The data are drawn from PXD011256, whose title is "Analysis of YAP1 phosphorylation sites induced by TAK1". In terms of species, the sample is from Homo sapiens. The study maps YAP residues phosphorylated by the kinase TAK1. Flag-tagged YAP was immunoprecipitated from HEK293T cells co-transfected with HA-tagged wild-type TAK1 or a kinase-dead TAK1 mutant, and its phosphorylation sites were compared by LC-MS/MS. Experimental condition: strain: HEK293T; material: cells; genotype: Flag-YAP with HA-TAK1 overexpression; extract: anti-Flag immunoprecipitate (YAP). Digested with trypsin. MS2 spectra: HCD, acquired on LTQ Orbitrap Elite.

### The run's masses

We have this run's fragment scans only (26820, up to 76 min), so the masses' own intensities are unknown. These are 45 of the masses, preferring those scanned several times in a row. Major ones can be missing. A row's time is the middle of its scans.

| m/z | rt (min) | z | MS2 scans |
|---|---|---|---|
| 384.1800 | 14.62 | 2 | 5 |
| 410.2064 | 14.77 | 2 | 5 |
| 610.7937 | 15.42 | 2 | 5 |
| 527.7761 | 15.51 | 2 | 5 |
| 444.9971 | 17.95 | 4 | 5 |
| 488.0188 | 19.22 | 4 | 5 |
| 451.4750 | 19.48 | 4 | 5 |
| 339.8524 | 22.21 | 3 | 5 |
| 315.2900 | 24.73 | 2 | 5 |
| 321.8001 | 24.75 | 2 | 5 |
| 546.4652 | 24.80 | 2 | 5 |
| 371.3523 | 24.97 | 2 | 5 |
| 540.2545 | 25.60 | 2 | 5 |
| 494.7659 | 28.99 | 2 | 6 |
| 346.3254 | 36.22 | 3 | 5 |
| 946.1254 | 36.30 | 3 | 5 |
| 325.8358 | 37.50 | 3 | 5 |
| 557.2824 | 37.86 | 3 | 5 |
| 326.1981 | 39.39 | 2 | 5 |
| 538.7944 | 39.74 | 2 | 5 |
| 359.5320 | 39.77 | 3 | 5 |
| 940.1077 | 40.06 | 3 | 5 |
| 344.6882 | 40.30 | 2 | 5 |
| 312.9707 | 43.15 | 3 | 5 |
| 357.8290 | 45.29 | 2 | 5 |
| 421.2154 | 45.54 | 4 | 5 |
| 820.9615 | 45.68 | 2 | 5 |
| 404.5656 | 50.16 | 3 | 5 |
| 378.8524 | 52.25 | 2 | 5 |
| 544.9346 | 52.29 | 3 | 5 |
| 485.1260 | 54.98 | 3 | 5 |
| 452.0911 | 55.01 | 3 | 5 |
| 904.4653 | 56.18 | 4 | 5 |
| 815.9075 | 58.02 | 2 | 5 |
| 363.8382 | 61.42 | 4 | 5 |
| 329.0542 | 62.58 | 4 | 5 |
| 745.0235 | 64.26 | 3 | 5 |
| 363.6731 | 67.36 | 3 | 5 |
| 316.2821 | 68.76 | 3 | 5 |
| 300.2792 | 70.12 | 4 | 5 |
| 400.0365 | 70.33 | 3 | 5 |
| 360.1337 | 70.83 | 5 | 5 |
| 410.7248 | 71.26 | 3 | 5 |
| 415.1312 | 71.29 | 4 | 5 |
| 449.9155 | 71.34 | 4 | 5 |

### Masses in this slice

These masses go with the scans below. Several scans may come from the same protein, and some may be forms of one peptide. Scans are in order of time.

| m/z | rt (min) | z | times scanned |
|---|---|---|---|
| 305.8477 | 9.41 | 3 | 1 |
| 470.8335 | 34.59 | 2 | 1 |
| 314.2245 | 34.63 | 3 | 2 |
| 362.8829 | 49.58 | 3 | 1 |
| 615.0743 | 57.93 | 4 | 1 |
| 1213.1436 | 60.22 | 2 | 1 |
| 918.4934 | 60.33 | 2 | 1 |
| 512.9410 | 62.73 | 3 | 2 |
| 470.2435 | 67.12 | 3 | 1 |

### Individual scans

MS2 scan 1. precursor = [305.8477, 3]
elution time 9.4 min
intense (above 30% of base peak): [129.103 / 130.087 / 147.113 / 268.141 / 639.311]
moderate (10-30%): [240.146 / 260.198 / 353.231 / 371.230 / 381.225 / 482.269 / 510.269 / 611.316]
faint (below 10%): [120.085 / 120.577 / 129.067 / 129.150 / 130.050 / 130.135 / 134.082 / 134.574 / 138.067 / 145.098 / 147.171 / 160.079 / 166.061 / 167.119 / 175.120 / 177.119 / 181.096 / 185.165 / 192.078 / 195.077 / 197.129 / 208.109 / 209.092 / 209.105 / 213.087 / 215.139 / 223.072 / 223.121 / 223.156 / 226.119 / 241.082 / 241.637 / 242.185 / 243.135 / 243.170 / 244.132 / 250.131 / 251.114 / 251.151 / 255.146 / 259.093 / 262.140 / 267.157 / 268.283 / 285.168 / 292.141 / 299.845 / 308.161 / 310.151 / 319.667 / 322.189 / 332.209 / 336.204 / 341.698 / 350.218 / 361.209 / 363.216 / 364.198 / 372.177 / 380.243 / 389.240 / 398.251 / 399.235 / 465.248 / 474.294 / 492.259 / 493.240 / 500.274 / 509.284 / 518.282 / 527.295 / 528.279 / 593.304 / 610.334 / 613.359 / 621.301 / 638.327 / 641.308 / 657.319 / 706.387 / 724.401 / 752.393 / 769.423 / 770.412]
Ion assignments: 147.113 -> y1+ +K; 260.198 -> y2+ +L; 389.240 -> y3+ +E; 518.282 -> y4+ +E; 285.168 -> b2+ +QR; 398.251 -> b3+ +L; 527.295 -> b4+ +E; 769.423 -> b6+ +EL; 129.103 -> y1-H2O+; 130.087 -> y1-NH3+; 242.185 -> y2-H2O+; 243.170 -> y2-NH3+; 371.230 -> y3-H2O+; 500.274 -> y4-H2O+; 613.359 -> y5-H2O+; 267.157 -> b2-H2O+; 268.141 -> b2-NH3+; 134.082 -> b2-H2O++; 134.574 -> b2-NH3++; 380.243 -> b3-H2O+; 381.225 -> b3-NH3+; 509.284 -> b4-H2O+; 510.269 -> b4-NH3+; 255.146 -> b4-H2O++; 638.327 -> b5-H2O+; 639.311 -> b5-NH3+; 319.667 -> b5-H2O++; 752.393 -> b6-NH3+; 299.845 -> parent-H2O+++; 215.139 -> internal LE-CO; 241.082 -> internal EE-H2O; 243.135 -> internal LE; 259.093 -> internal EE; 372.177 -> internal LEE; 399.235 -> internal RLE; 528.279 -> internal RLEE
Likeliest peptide: QRLEELK (99%)
Source protein: Guanine nucleotide-binding protein-like 3 (GNL3, Q9BVP2) (or a close relative)

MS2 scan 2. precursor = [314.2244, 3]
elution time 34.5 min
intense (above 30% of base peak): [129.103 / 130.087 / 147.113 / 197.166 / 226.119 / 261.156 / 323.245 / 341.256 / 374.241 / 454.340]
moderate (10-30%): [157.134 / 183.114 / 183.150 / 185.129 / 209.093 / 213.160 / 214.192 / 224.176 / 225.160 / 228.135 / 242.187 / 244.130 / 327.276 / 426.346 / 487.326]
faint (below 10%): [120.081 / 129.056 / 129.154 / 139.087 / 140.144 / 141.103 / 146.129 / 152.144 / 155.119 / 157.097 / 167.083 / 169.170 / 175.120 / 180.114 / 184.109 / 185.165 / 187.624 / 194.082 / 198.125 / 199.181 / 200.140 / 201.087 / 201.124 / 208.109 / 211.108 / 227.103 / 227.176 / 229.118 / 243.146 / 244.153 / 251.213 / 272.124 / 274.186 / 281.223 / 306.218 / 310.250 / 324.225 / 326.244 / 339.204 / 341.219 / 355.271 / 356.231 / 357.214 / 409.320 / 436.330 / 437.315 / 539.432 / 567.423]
Ion assignments: 147.113 -> y1+ +K; 261.156 -> y2+ +N; 374.241 -> y3+ +L; 187.624 -> y3++; 487.326 -> y4+ +I; 242.187 -> b2+ +KL; 341.256 -> b3+ +V; 454.340 -> b4+ +L; 567.423 -> b5+ +I; 129.103 -> y1-H2O+; 130.087 -> y1-NH3+; 243.146 -> y2-H2O+; 244.130 -> y2-NH3+; 356.231 -> y3-H2O+; 357.214 -> y3-NH3+; 224.176 -> b2-H2O+; 225.160 -> b2-NH3+; 323.245 -> b3-H2O+; 436.330 -> b4-H2O+; 437.315 -> b4-NH3+; 214.192 -> a2+; 426.346 -> a4+; 539.432 -> a5+; 185.165 -> internal LV-CO; 199.181 -> internal LI-CO; 200.140 -> internal LN-CO; 213.160 -> internal LV; 227.176 -> internal LI; 228.135 -> internal LN; 326.244 -> internal LVL; 341.219 -> internal ILN
Likeliest peptide: KLVLILNK (99%)
Source protein: Guanine nucleotide-binding protein-like 3 (GNL3, Q9BVP2)

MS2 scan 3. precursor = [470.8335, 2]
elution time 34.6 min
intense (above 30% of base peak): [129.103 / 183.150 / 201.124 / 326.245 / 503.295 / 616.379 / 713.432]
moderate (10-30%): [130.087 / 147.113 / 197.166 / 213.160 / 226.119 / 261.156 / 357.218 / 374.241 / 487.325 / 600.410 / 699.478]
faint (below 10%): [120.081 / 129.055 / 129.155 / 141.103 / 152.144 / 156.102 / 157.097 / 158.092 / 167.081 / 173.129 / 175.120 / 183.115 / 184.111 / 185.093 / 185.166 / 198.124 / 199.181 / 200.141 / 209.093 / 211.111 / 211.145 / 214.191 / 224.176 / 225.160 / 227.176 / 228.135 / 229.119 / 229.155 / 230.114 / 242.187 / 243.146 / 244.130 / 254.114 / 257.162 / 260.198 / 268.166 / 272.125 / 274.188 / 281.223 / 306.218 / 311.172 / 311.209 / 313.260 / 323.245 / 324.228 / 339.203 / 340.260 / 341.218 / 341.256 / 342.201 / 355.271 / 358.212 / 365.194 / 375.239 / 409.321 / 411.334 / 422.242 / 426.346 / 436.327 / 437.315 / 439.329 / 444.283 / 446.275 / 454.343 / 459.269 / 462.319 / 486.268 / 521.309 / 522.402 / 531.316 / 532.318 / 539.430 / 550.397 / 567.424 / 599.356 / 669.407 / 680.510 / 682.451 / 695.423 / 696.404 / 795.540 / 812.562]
The same neutral mass as scan 2, at another charge and at about the same time. The peaks in common include scan 2's b2+, b3+, b4+, b5+, y1+, y2+, y3+ and y4+.
Ion assignments: 147.113 -> y1+ +K; 261.156 -> y2+ +N; 374.241 -> y3+ +L; 487.325 -> y4+ +I; 600.410 -> y5+ +L; 699.478 -> y6+ +V; 812.562 -> y7+ +L; 242.187 -> b2+ +KL; 341.256 -> b3+ +V; 454.343 -> b4+ +L; 567.424 -> b5+ +I; 680.510 -> b6+ +L; 129.103 -> y1-H2O+; 130.087 -> y1-NH3+; 243.146 -> y2-H2O+; 244.130 -> y2-NH3+; 357.218 -> y3-NH3+; 682.451 -> y6-NH3+; 795.540 -> y7-NH3+; 224.176 -> b2-H2O+; 225.160 -> b2-NH3+; 323.245 -> b3-H2O+; 324.228 -> b3-NH3+; 436.327 -> b4-H2O+; 437.315 -> b4-NH3+; 550.397 -> b5-NH3+; 214.191 -> a2+; 313.260 -> a3+; 426.346 -> a4+; 539.430 -> a5+; 462.319 -> parent-NH3++; 326.245 -> internal LVL; 340.260 -> internal LIL; 341.218 -> internal ILN; 439.329 -> internal LVLI
Likeliest peptide: KLVLILNK (99%)
Source protein: Guanine nucleotide-binding protein-like 3 (GNL3, Q9BVP2)
Probable co-eluting peptide: DIPLGATVR (2+), giving 175.120 -> y1+; 229.119 -> b2+; 274.188 -> y2+; 375.239 -> y3+; 446.275 -> y4+; 503.295 -> y5+; 616.379 -> y6+; 713.432 -> y7+

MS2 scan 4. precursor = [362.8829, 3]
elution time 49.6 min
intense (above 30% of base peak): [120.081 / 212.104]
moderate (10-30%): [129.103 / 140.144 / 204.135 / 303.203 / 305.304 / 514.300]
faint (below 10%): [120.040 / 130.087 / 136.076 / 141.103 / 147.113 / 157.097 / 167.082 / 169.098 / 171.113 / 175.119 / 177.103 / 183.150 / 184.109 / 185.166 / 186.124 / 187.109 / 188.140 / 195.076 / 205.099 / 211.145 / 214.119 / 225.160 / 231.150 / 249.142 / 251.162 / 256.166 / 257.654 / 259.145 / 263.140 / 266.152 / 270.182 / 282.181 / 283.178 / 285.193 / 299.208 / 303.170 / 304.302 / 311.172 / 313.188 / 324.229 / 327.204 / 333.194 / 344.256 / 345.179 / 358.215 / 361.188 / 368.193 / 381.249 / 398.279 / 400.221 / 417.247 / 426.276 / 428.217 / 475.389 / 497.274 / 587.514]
Ion assignments: 147.113 -> y1+ +K; 204.135 -> y2+ +G; 303.203 -> y3+ +V; 417.247 -> y4+ +N; 514.300 -> y5+ +P; 257.654 -> y5++; 157.097 -> b2+ +VG; 256.166 -> b3+ +V; 426.276 -> b5+ +IG; 130.087 -> y1-NH3+; 186.124 -> y2-H2O+; 187.109 -> y2-NH3+; 285.193 -> y3-H2O+; 400.221 -> y4-NH3+; 497.274 -> y5-NH3+; 249.142 -> y5-NH3++; 129.103 -> a2+; 398.279 -> a5+; 171.113 -> internal IG; 177.103 -> internal GF-CO; 184.109 -> internal PN-CO; 205.099 -> internal GF; 212.104 -> internal PN; 214.119 -> internal NV; 270.182 -> internal GVI; 311.172 -> internal PNV; 327.204 -> internal GVIG; 368.193 -> internal PNVG; 120.081 -> immonium F
Likeliest peptide: VGVIGFPNVGK (99%)
Source protein: Guanine nucleotide-binding protein-like 3 (GNL3, Q9BVP2)

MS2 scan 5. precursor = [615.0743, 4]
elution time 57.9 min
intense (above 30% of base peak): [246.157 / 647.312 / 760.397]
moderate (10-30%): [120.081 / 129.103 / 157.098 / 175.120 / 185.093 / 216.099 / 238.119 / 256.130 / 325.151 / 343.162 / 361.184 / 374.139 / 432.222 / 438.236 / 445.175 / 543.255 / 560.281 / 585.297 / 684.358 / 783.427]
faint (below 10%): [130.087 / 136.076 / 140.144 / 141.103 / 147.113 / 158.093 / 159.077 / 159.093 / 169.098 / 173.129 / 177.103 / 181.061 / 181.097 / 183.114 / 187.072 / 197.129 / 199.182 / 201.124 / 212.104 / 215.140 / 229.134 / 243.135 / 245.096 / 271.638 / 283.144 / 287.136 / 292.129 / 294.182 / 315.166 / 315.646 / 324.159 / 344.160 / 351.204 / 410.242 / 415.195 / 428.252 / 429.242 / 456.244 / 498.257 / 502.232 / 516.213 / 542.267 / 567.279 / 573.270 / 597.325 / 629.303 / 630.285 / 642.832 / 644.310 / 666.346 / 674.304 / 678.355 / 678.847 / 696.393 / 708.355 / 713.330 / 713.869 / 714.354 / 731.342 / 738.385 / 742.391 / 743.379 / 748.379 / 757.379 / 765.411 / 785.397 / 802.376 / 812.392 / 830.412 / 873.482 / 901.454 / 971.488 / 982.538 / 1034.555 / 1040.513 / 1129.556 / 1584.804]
Ion assignments: 175.120 -> y1+ +R; 246.157 -> y2+ +A; 361.184 -> y3+ +D; 181.097 -> y3++; 432.222 -> y4+ +A; 560.281 -> y5+ +Q; 647.312 -> y6+ +S; 324.159 -> y6++; 760.397 -> y7+ +L; 873.482 -> y8+ +I; 185.093 -> b2+ +SP; 256.130 -> b3+ +A; 343.162 -> b4+ +S; 456.244 -> b5+ +I; 684.358 -> b7+ +EV; 783.427 -> b8+ +V; 642.832 -> b12++; 678.355 -> b13++ +A; 713.869 -> b14++ +A; 757.379 -> b15++ +S; 1584.804 -> b16+ +A; 158.093 -> y1-NH3+; 344.160 -> y3-NH3+; 415.195 -> y4-NH3+; 542.267 -> y5-H2O+; 543.255 -> y5-NH3+; 271.638 -> y5-H2O++; 629.303 -> y6-H2O+; 630.285 -> y6-NH3+; 315.646 -> y6-NH3++; 742.391 -> y7-H2O+; 238.119 -> b3-H2O+; 325.151 -> b4-H2O+; 438.236 -> b5-H2O+; 567.279 -> b6-H2O+; 666.346 -> b7-H2O+; 765.411 -> b8-H2O+; 748.379 -> b15-H2O++; 157.098 -> a2+; 315.166 -> a4+; 428.252 -> a5+; 141.103 -> internal PA-CO; 159.077 -> internal AS; 169.098 -> internal PA; 173.129 -> internal SI-CO; 183.114 -> internal SI-H2O; 187.072 -> internal AD; 201.124 -> internal SI; 215.140 -> internal IE-CO; 216.099 -> internal SQ; 243.135 -> internal IE; 245.096 -> internal PM[Oxidation]; 287.136 -> internal SQA; 374.139 -> internal PM[Oxidation]E; 445.175 -> internal PM[Oxidation]EA; 498.257 -> internal PASIE; 502.232 -> internal KPM[Oxidation]E; 516.213 -> internal PM[Oxidation]EAA; 597.325 -> internal PASIEV
Likeliest peptide: SPASIEVVKPM[Oxidation]EAASAILSQADAR (99%)
Source protein: Guanine nucleotide-binding protein-like 3 (GNL3, Q9BVP2)

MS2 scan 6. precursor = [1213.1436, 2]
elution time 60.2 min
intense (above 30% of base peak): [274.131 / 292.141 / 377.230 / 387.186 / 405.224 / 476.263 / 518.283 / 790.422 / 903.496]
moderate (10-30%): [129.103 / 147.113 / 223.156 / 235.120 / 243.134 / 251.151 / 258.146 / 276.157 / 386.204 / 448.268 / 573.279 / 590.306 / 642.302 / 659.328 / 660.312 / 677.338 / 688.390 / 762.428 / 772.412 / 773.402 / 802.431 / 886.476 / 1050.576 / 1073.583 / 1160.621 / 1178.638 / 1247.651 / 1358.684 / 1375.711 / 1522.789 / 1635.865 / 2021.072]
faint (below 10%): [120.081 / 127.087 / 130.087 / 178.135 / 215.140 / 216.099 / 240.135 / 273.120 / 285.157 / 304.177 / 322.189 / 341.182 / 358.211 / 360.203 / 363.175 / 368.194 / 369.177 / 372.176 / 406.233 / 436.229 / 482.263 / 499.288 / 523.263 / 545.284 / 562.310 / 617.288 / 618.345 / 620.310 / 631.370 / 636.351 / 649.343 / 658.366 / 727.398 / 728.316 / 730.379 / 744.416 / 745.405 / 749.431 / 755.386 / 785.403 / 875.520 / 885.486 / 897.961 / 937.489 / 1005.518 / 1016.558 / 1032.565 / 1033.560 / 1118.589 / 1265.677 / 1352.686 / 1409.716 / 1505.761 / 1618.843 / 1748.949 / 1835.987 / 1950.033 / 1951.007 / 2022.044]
Ion assignments: 147.113 -> y1+ +K; 276.157 -> y2+ +E; 518.283 -> y4+ +IE; 631.370 -> y5+ +I; 688.390 -> y6+ +G; 802.431 -> y7+ +N; 1016.558 -> y9+ +LT; 1073.583 -> y10+ +G; 1160.621 -> y11+ +S; 1247.651 -> y12+ +S; 1375.711 -> y13+ +Q; 1635.865 -> y15+ +LF; 1748.949 -> y16+ +I; 1835.987 -> y17+ +S; 1950.033 -> y18+ +N; 292.141 -> b3+ +GPH; 405.224 -> b4+ +L; 476.263 -> b5+ +A; 590.306 -> b6+ +N; 677.338 -> b7+ +S; 790.422 -> b8+ +I; 903.496 -> b9+ +L; 1050.576 -> b10+ +F; 1178.638 -> b11+ +Q; 1265.677 -> b12+ +S; 1352.686 -> b13+ +S; 1409.716 -> b14+ +G; 1522.789 -> b15+ +L; 897.961 -> b18++ +TNG; 2021.072 -> b20+ +II; 129.103 -> y1-H2O+; 130.087 -> y1-NH3+; 258.146 -> y2-H2O+; 387.186 -> y3-H2O+; 785.403 -> y7-NH3+; 1358.684 -> y13-NH3+; 1618.843 -> y15-NH3+; 274.131 -> b3-H2O+; 573.279 -> b6-NH3+; 659.328 -> b7-H2O+; 660.312 -> b7-NH3+; 772.412 -> b8-H2O+; 773.402 -> b8-NH3+; 885.486 -> b9-H2O+; 886.476 -> b9-NH3+; 1032.565 -> b10-H2O+; 1033.560 -> b10-NH3+; 1505.761 -> b15-NH3+; 127.087 -> a2+; 377.230 -> a4+; 448.268 -> a5+; 562.310 -> a6+; 649.343 -> a7+; 762.428 -> a8+; 215.140 -> internal LT; 216.099 -> internal QS; 223.156 -> internal HL-CO; 235.120 -> internal PH; 243.134 -> internal IE; 251.151 -> internal HL; 273.120 -> internal ANS; 285.157 -> internal NGI; 322.189 -> internal HLA; 372.176 -> internal IEE; 386.204 -> internal LANS; 436.229 -> internal HLAN; 120.081 -> immonium F
Likeliest peptide: GPHLANSILFQSSGLTNGIIEEK (99%)
Source protein: Guanine nucleotide-binding protein-like 3 (GNL3, Q9BVP2)

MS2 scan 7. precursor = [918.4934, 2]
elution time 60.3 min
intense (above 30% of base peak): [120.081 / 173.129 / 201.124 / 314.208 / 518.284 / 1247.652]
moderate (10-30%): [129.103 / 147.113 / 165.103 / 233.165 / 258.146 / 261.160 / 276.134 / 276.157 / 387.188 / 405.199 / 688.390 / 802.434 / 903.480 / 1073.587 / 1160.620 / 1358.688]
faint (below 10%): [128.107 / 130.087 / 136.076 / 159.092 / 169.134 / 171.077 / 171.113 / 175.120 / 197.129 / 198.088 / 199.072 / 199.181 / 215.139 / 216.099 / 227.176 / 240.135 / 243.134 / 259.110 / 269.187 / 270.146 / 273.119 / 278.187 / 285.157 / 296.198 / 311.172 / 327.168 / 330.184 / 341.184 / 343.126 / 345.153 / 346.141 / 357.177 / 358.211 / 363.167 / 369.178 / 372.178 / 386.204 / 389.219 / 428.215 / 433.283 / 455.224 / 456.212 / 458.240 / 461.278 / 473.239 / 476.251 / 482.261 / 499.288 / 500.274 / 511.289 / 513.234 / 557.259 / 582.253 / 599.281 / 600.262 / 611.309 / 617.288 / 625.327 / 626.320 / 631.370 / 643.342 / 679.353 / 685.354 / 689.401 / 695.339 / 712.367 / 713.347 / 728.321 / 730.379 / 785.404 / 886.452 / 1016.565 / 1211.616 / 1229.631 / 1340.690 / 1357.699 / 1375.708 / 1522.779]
Compared with scan 6, this peptide measures about 589.30 Da lighter. Shared peaks include that scan's y5+, y6+, y7+, y9+, y10+, y11+, y12+ and y13+. Shifted by that mass: that scan's b8+ to 201.124 (b2+ here), b10+ to 461.278 (b4+ here).
Ion assignments: 147.113 -> y1+ +K; 276.157 -> y2+ +E; 405.199 -> y3+ +E; 518.284 -> y4+ +I; 631.370 -> y5+ +I; 688.390 -> y6+ +G; 802.434 -> y7+ +N; 903.480 -> y8+ +T; 1016.565 -> y9+ +L; 1073.587 -> y10+ +G; 1160.620 -> y11+ +S; 1247.652 -> y12+ +S; 1375.708 -> y13+ +Q; 1522.779 -> y14+ +F; 201.124 -> b2+ +SI; 314.208 -> b3+ +L; 461.278 -> b4+ +F; 129.103 -> y1-H2O+; 130.087 -> y1-NH3+; 258.146 -> y2-H2O+; 387.188 -> y3-H2O+; 500.274 -> y4-H2O+; 785.404 -> y7-NH3+; 886.452 -> y8-NH3+; 1229.631 -> y12-H2O+; 1357.699 -> y13-H2O+; 1358.688 -> y13-NH3+; 679.353 -> y13-H2O++; 296.198 -> b3-H2O+; 173.129 -> a2+; 433.283 -> a4+; 171.113 -> internal GL; 197.129 -> internal LT-H2O; 198.088 -> internal QS-H2O; 199.181 -> internal IL-CO; 215.139 -> internal LT; 216.099 -> internal QS; 227.176 -> internal IL; 233.165 -> internal LF-CO; 243.134 -> internal IE; 261.160 -> internal LF; 273.119 -> internal TNG; 276.134 -> internal FQ; 285.157 -> internal NGI; 363.167 -> internal FQS; 372.178 -> internal IEE; 386.204 -> internal GLTN; 389.219 -> internal LFQ; 476.251 -> internal LFQS; 120.081 -> immonium F
Likeliest peptide: SILFQSSGLTNGIIEEK (99%)
Source protein: Guanine nucleotide-binding protein-like 3 (GNL3, Q9BVP2)

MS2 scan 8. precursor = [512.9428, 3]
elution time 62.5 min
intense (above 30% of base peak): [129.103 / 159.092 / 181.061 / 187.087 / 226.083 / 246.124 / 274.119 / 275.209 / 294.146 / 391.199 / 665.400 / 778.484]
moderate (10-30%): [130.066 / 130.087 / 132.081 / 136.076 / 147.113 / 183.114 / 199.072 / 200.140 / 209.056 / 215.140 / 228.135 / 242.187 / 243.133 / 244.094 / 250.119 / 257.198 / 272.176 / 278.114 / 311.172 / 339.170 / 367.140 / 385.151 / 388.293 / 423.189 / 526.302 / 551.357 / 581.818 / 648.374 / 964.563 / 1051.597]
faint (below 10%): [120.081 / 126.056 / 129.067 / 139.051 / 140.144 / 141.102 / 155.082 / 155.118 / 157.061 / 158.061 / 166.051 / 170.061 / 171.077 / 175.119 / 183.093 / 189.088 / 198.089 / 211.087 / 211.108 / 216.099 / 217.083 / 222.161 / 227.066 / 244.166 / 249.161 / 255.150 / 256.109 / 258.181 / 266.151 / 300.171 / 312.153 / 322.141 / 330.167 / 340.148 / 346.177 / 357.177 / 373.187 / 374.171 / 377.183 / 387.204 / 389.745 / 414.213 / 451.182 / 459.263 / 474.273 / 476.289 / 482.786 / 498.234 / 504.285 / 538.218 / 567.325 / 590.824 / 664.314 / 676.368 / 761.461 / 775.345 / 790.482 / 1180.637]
Ion assignments: 147.113 -> y1+ +K; 275.209 -> y2+ +K; 388.293 -> y3+ +L; 551.357 -> y4+ +Y; 665.400 -> y5+ +N; 778.484 -> y6+ +L; 389.745 -> y6++; 964.563 -> y7+ +W; 482.786 -> y7++; 1051.597 -> y8+ +S; 526.302 -> y8++; 1180.637 -> y9+ +E; 590.824 -> y9++; 244.094 -> b2+ +EN; 357.177 -> b3+ +L; 129.103 -> y1-H2O+; 130.087 -> y1-NH3+; 257.198 -> y2-H2O+; 258.181 -> y2-NH3+; 648.374 -> y5-NH3+; 761.461 -> y6-NH3+; 474.273 -> y7-NH3++; 581.818 -> y9-H2O++; 226.083 -> b2-H2O+; 227.066 -> b2-NH3+; 339.170 -> b3-H2O+; 340.148 -> b3-NH3+; 216.099 -> a2+; 330.167 -> internal LES; 387.204 -> internal SWL; 391.199 -> internal LNY; 414.213 -> internal WLN; 504.285 -> internal LNYL; 136.076 -> immonium Y; 159.092 -> immonium W
Likeliest peptide: ENLESWLNYLKK (99%)
Source protein: Guanine nucleotide-binding protein-like 3 (GNL3, Q9BVP2)

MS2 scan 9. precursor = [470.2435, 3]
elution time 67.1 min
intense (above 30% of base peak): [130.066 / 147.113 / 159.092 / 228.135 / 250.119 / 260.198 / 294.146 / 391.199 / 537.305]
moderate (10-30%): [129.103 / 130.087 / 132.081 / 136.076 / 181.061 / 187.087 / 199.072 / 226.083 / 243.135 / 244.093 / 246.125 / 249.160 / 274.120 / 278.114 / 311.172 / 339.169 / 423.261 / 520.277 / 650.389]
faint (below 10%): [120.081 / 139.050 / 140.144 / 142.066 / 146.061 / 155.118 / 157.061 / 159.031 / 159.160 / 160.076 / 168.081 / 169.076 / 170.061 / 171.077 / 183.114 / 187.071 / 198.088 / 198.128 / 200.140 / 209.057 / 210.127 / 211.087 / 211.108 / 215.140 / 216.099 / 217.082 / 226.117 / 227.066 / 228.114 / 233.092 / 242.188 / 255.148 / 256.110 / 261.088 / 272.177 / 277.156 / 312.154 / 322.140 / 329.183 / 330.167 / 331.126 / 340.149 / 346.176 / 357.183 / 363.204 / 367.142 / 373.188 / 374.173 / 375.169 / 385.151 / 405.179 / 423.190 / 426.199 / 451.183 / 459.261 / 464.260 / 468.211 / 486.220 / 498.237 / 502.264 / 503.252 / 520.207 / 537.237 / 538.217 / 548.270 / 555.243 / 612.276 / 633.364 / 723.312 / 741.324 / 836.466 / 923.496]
Compared with scan 8, this peptide measures about 128.10 Da lighter. The peaks in common include that scan's b2+ and y1+. Shifted by that mass: scan 8's y3+ to 260.198 (y2+ here), y4+ to 423.261 (y3+ here), y5+ to 537.305 (y4+ here), y6+ to 650.389 (y5+ here), y7+ to 836.466 (y6+ here).
Ion assignments: 147.113 -> y1+ +K; 260.198 -> y2+ +L; 423.261 -> y3+ +Y; 537.305 -> y4+ +N; 650.389 -> y5+ +L; 836.466 -> y6+ +W; 923.496 -> y7+ +S; 244.093 -> b2+ +EN; 486.220 -> b4+ +LE; 129.103 -> y1-H2O+; 130.087 -> y1-NH3+; 242.188 -> y2-H2O+; 520.277 -> y4-NH3+; 633.364 -> y5-NH3+; 226.083 -> b2-H2O+; 227.066 -> b2-NH3+; 339.169 -> b3-H2O+; 340.149 -> b3-NH3+; 468.211 -> b4-H2O+; 555.243 -> b5-H2O+; 741.324 -> b6-H2O+; 216.099 -> a2+; 329.183 -> a3+; 199.072 -> internal ES-H2O; 200.140 -> internal NL-CO; 215.140 -> internal LE-CO; 217.082 -> internal ES; 228.135 -> internal NL; 243.135 -> internal LE; 246.125 -> internal SW-CO; 249.160 -> internal YL-CO; 250.119 -> internal NY-CO; 256.110 -> internal SW-H2O; 274.120 -> internal SW; 277.156 -> internal YL; 278.114 -> internal NY; 312.154 -> internal LES-H2O; 330.167 -> internal LES; 391.199 -> internal LNY; 136.076 -> immonium Y; 159.092 -> immonium W
Likeliest peptide: ENLESWLNYLK (99%)
Source protein: Guanine nucleotide-binding protein-like 3 (GNL3, Q9BVP2)

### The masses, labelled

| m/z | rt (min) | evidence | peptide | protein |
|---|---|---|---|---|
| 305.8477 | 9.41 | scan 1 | QRLEELK | GNL3 (or a close relative) |
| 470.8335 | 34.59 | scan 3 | KLVLILNK | GNL3 |
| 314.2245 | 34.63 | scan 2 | KLVLILNK | GNL3 |
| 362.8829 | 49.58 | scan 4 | VGVIGFPNVGK | GNL3 |
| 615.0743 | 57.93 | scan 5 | SPASIEVVKPM[Oxidation]EAASAILSQADAR | GNL3 |
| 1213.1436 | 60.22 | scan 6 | GPHLANSILFQSSGLTNGIIEEK | GNL3 |
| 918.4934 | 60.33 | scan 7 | SILFQSSGLTNGIIEEK | GNL3 |
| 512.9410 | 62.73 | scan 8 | ENLESWLNYLKK | GNL3 |
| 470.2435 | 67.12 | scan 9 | ENLESWLNYLK | GNL3 |

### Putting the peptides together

- Scans 1, 2, 3, 4, 5, 6, 7, 8 and 9: 8 peptides of Guanine nucleotide-binding protein-like 3 (GNL3, Q9BVP2). These scans cover residues 69-75, 172-179, 186-197, 257-267, 324-347 and 445-467 of its 549 residues. 1 of the peptides could also come from a close relative.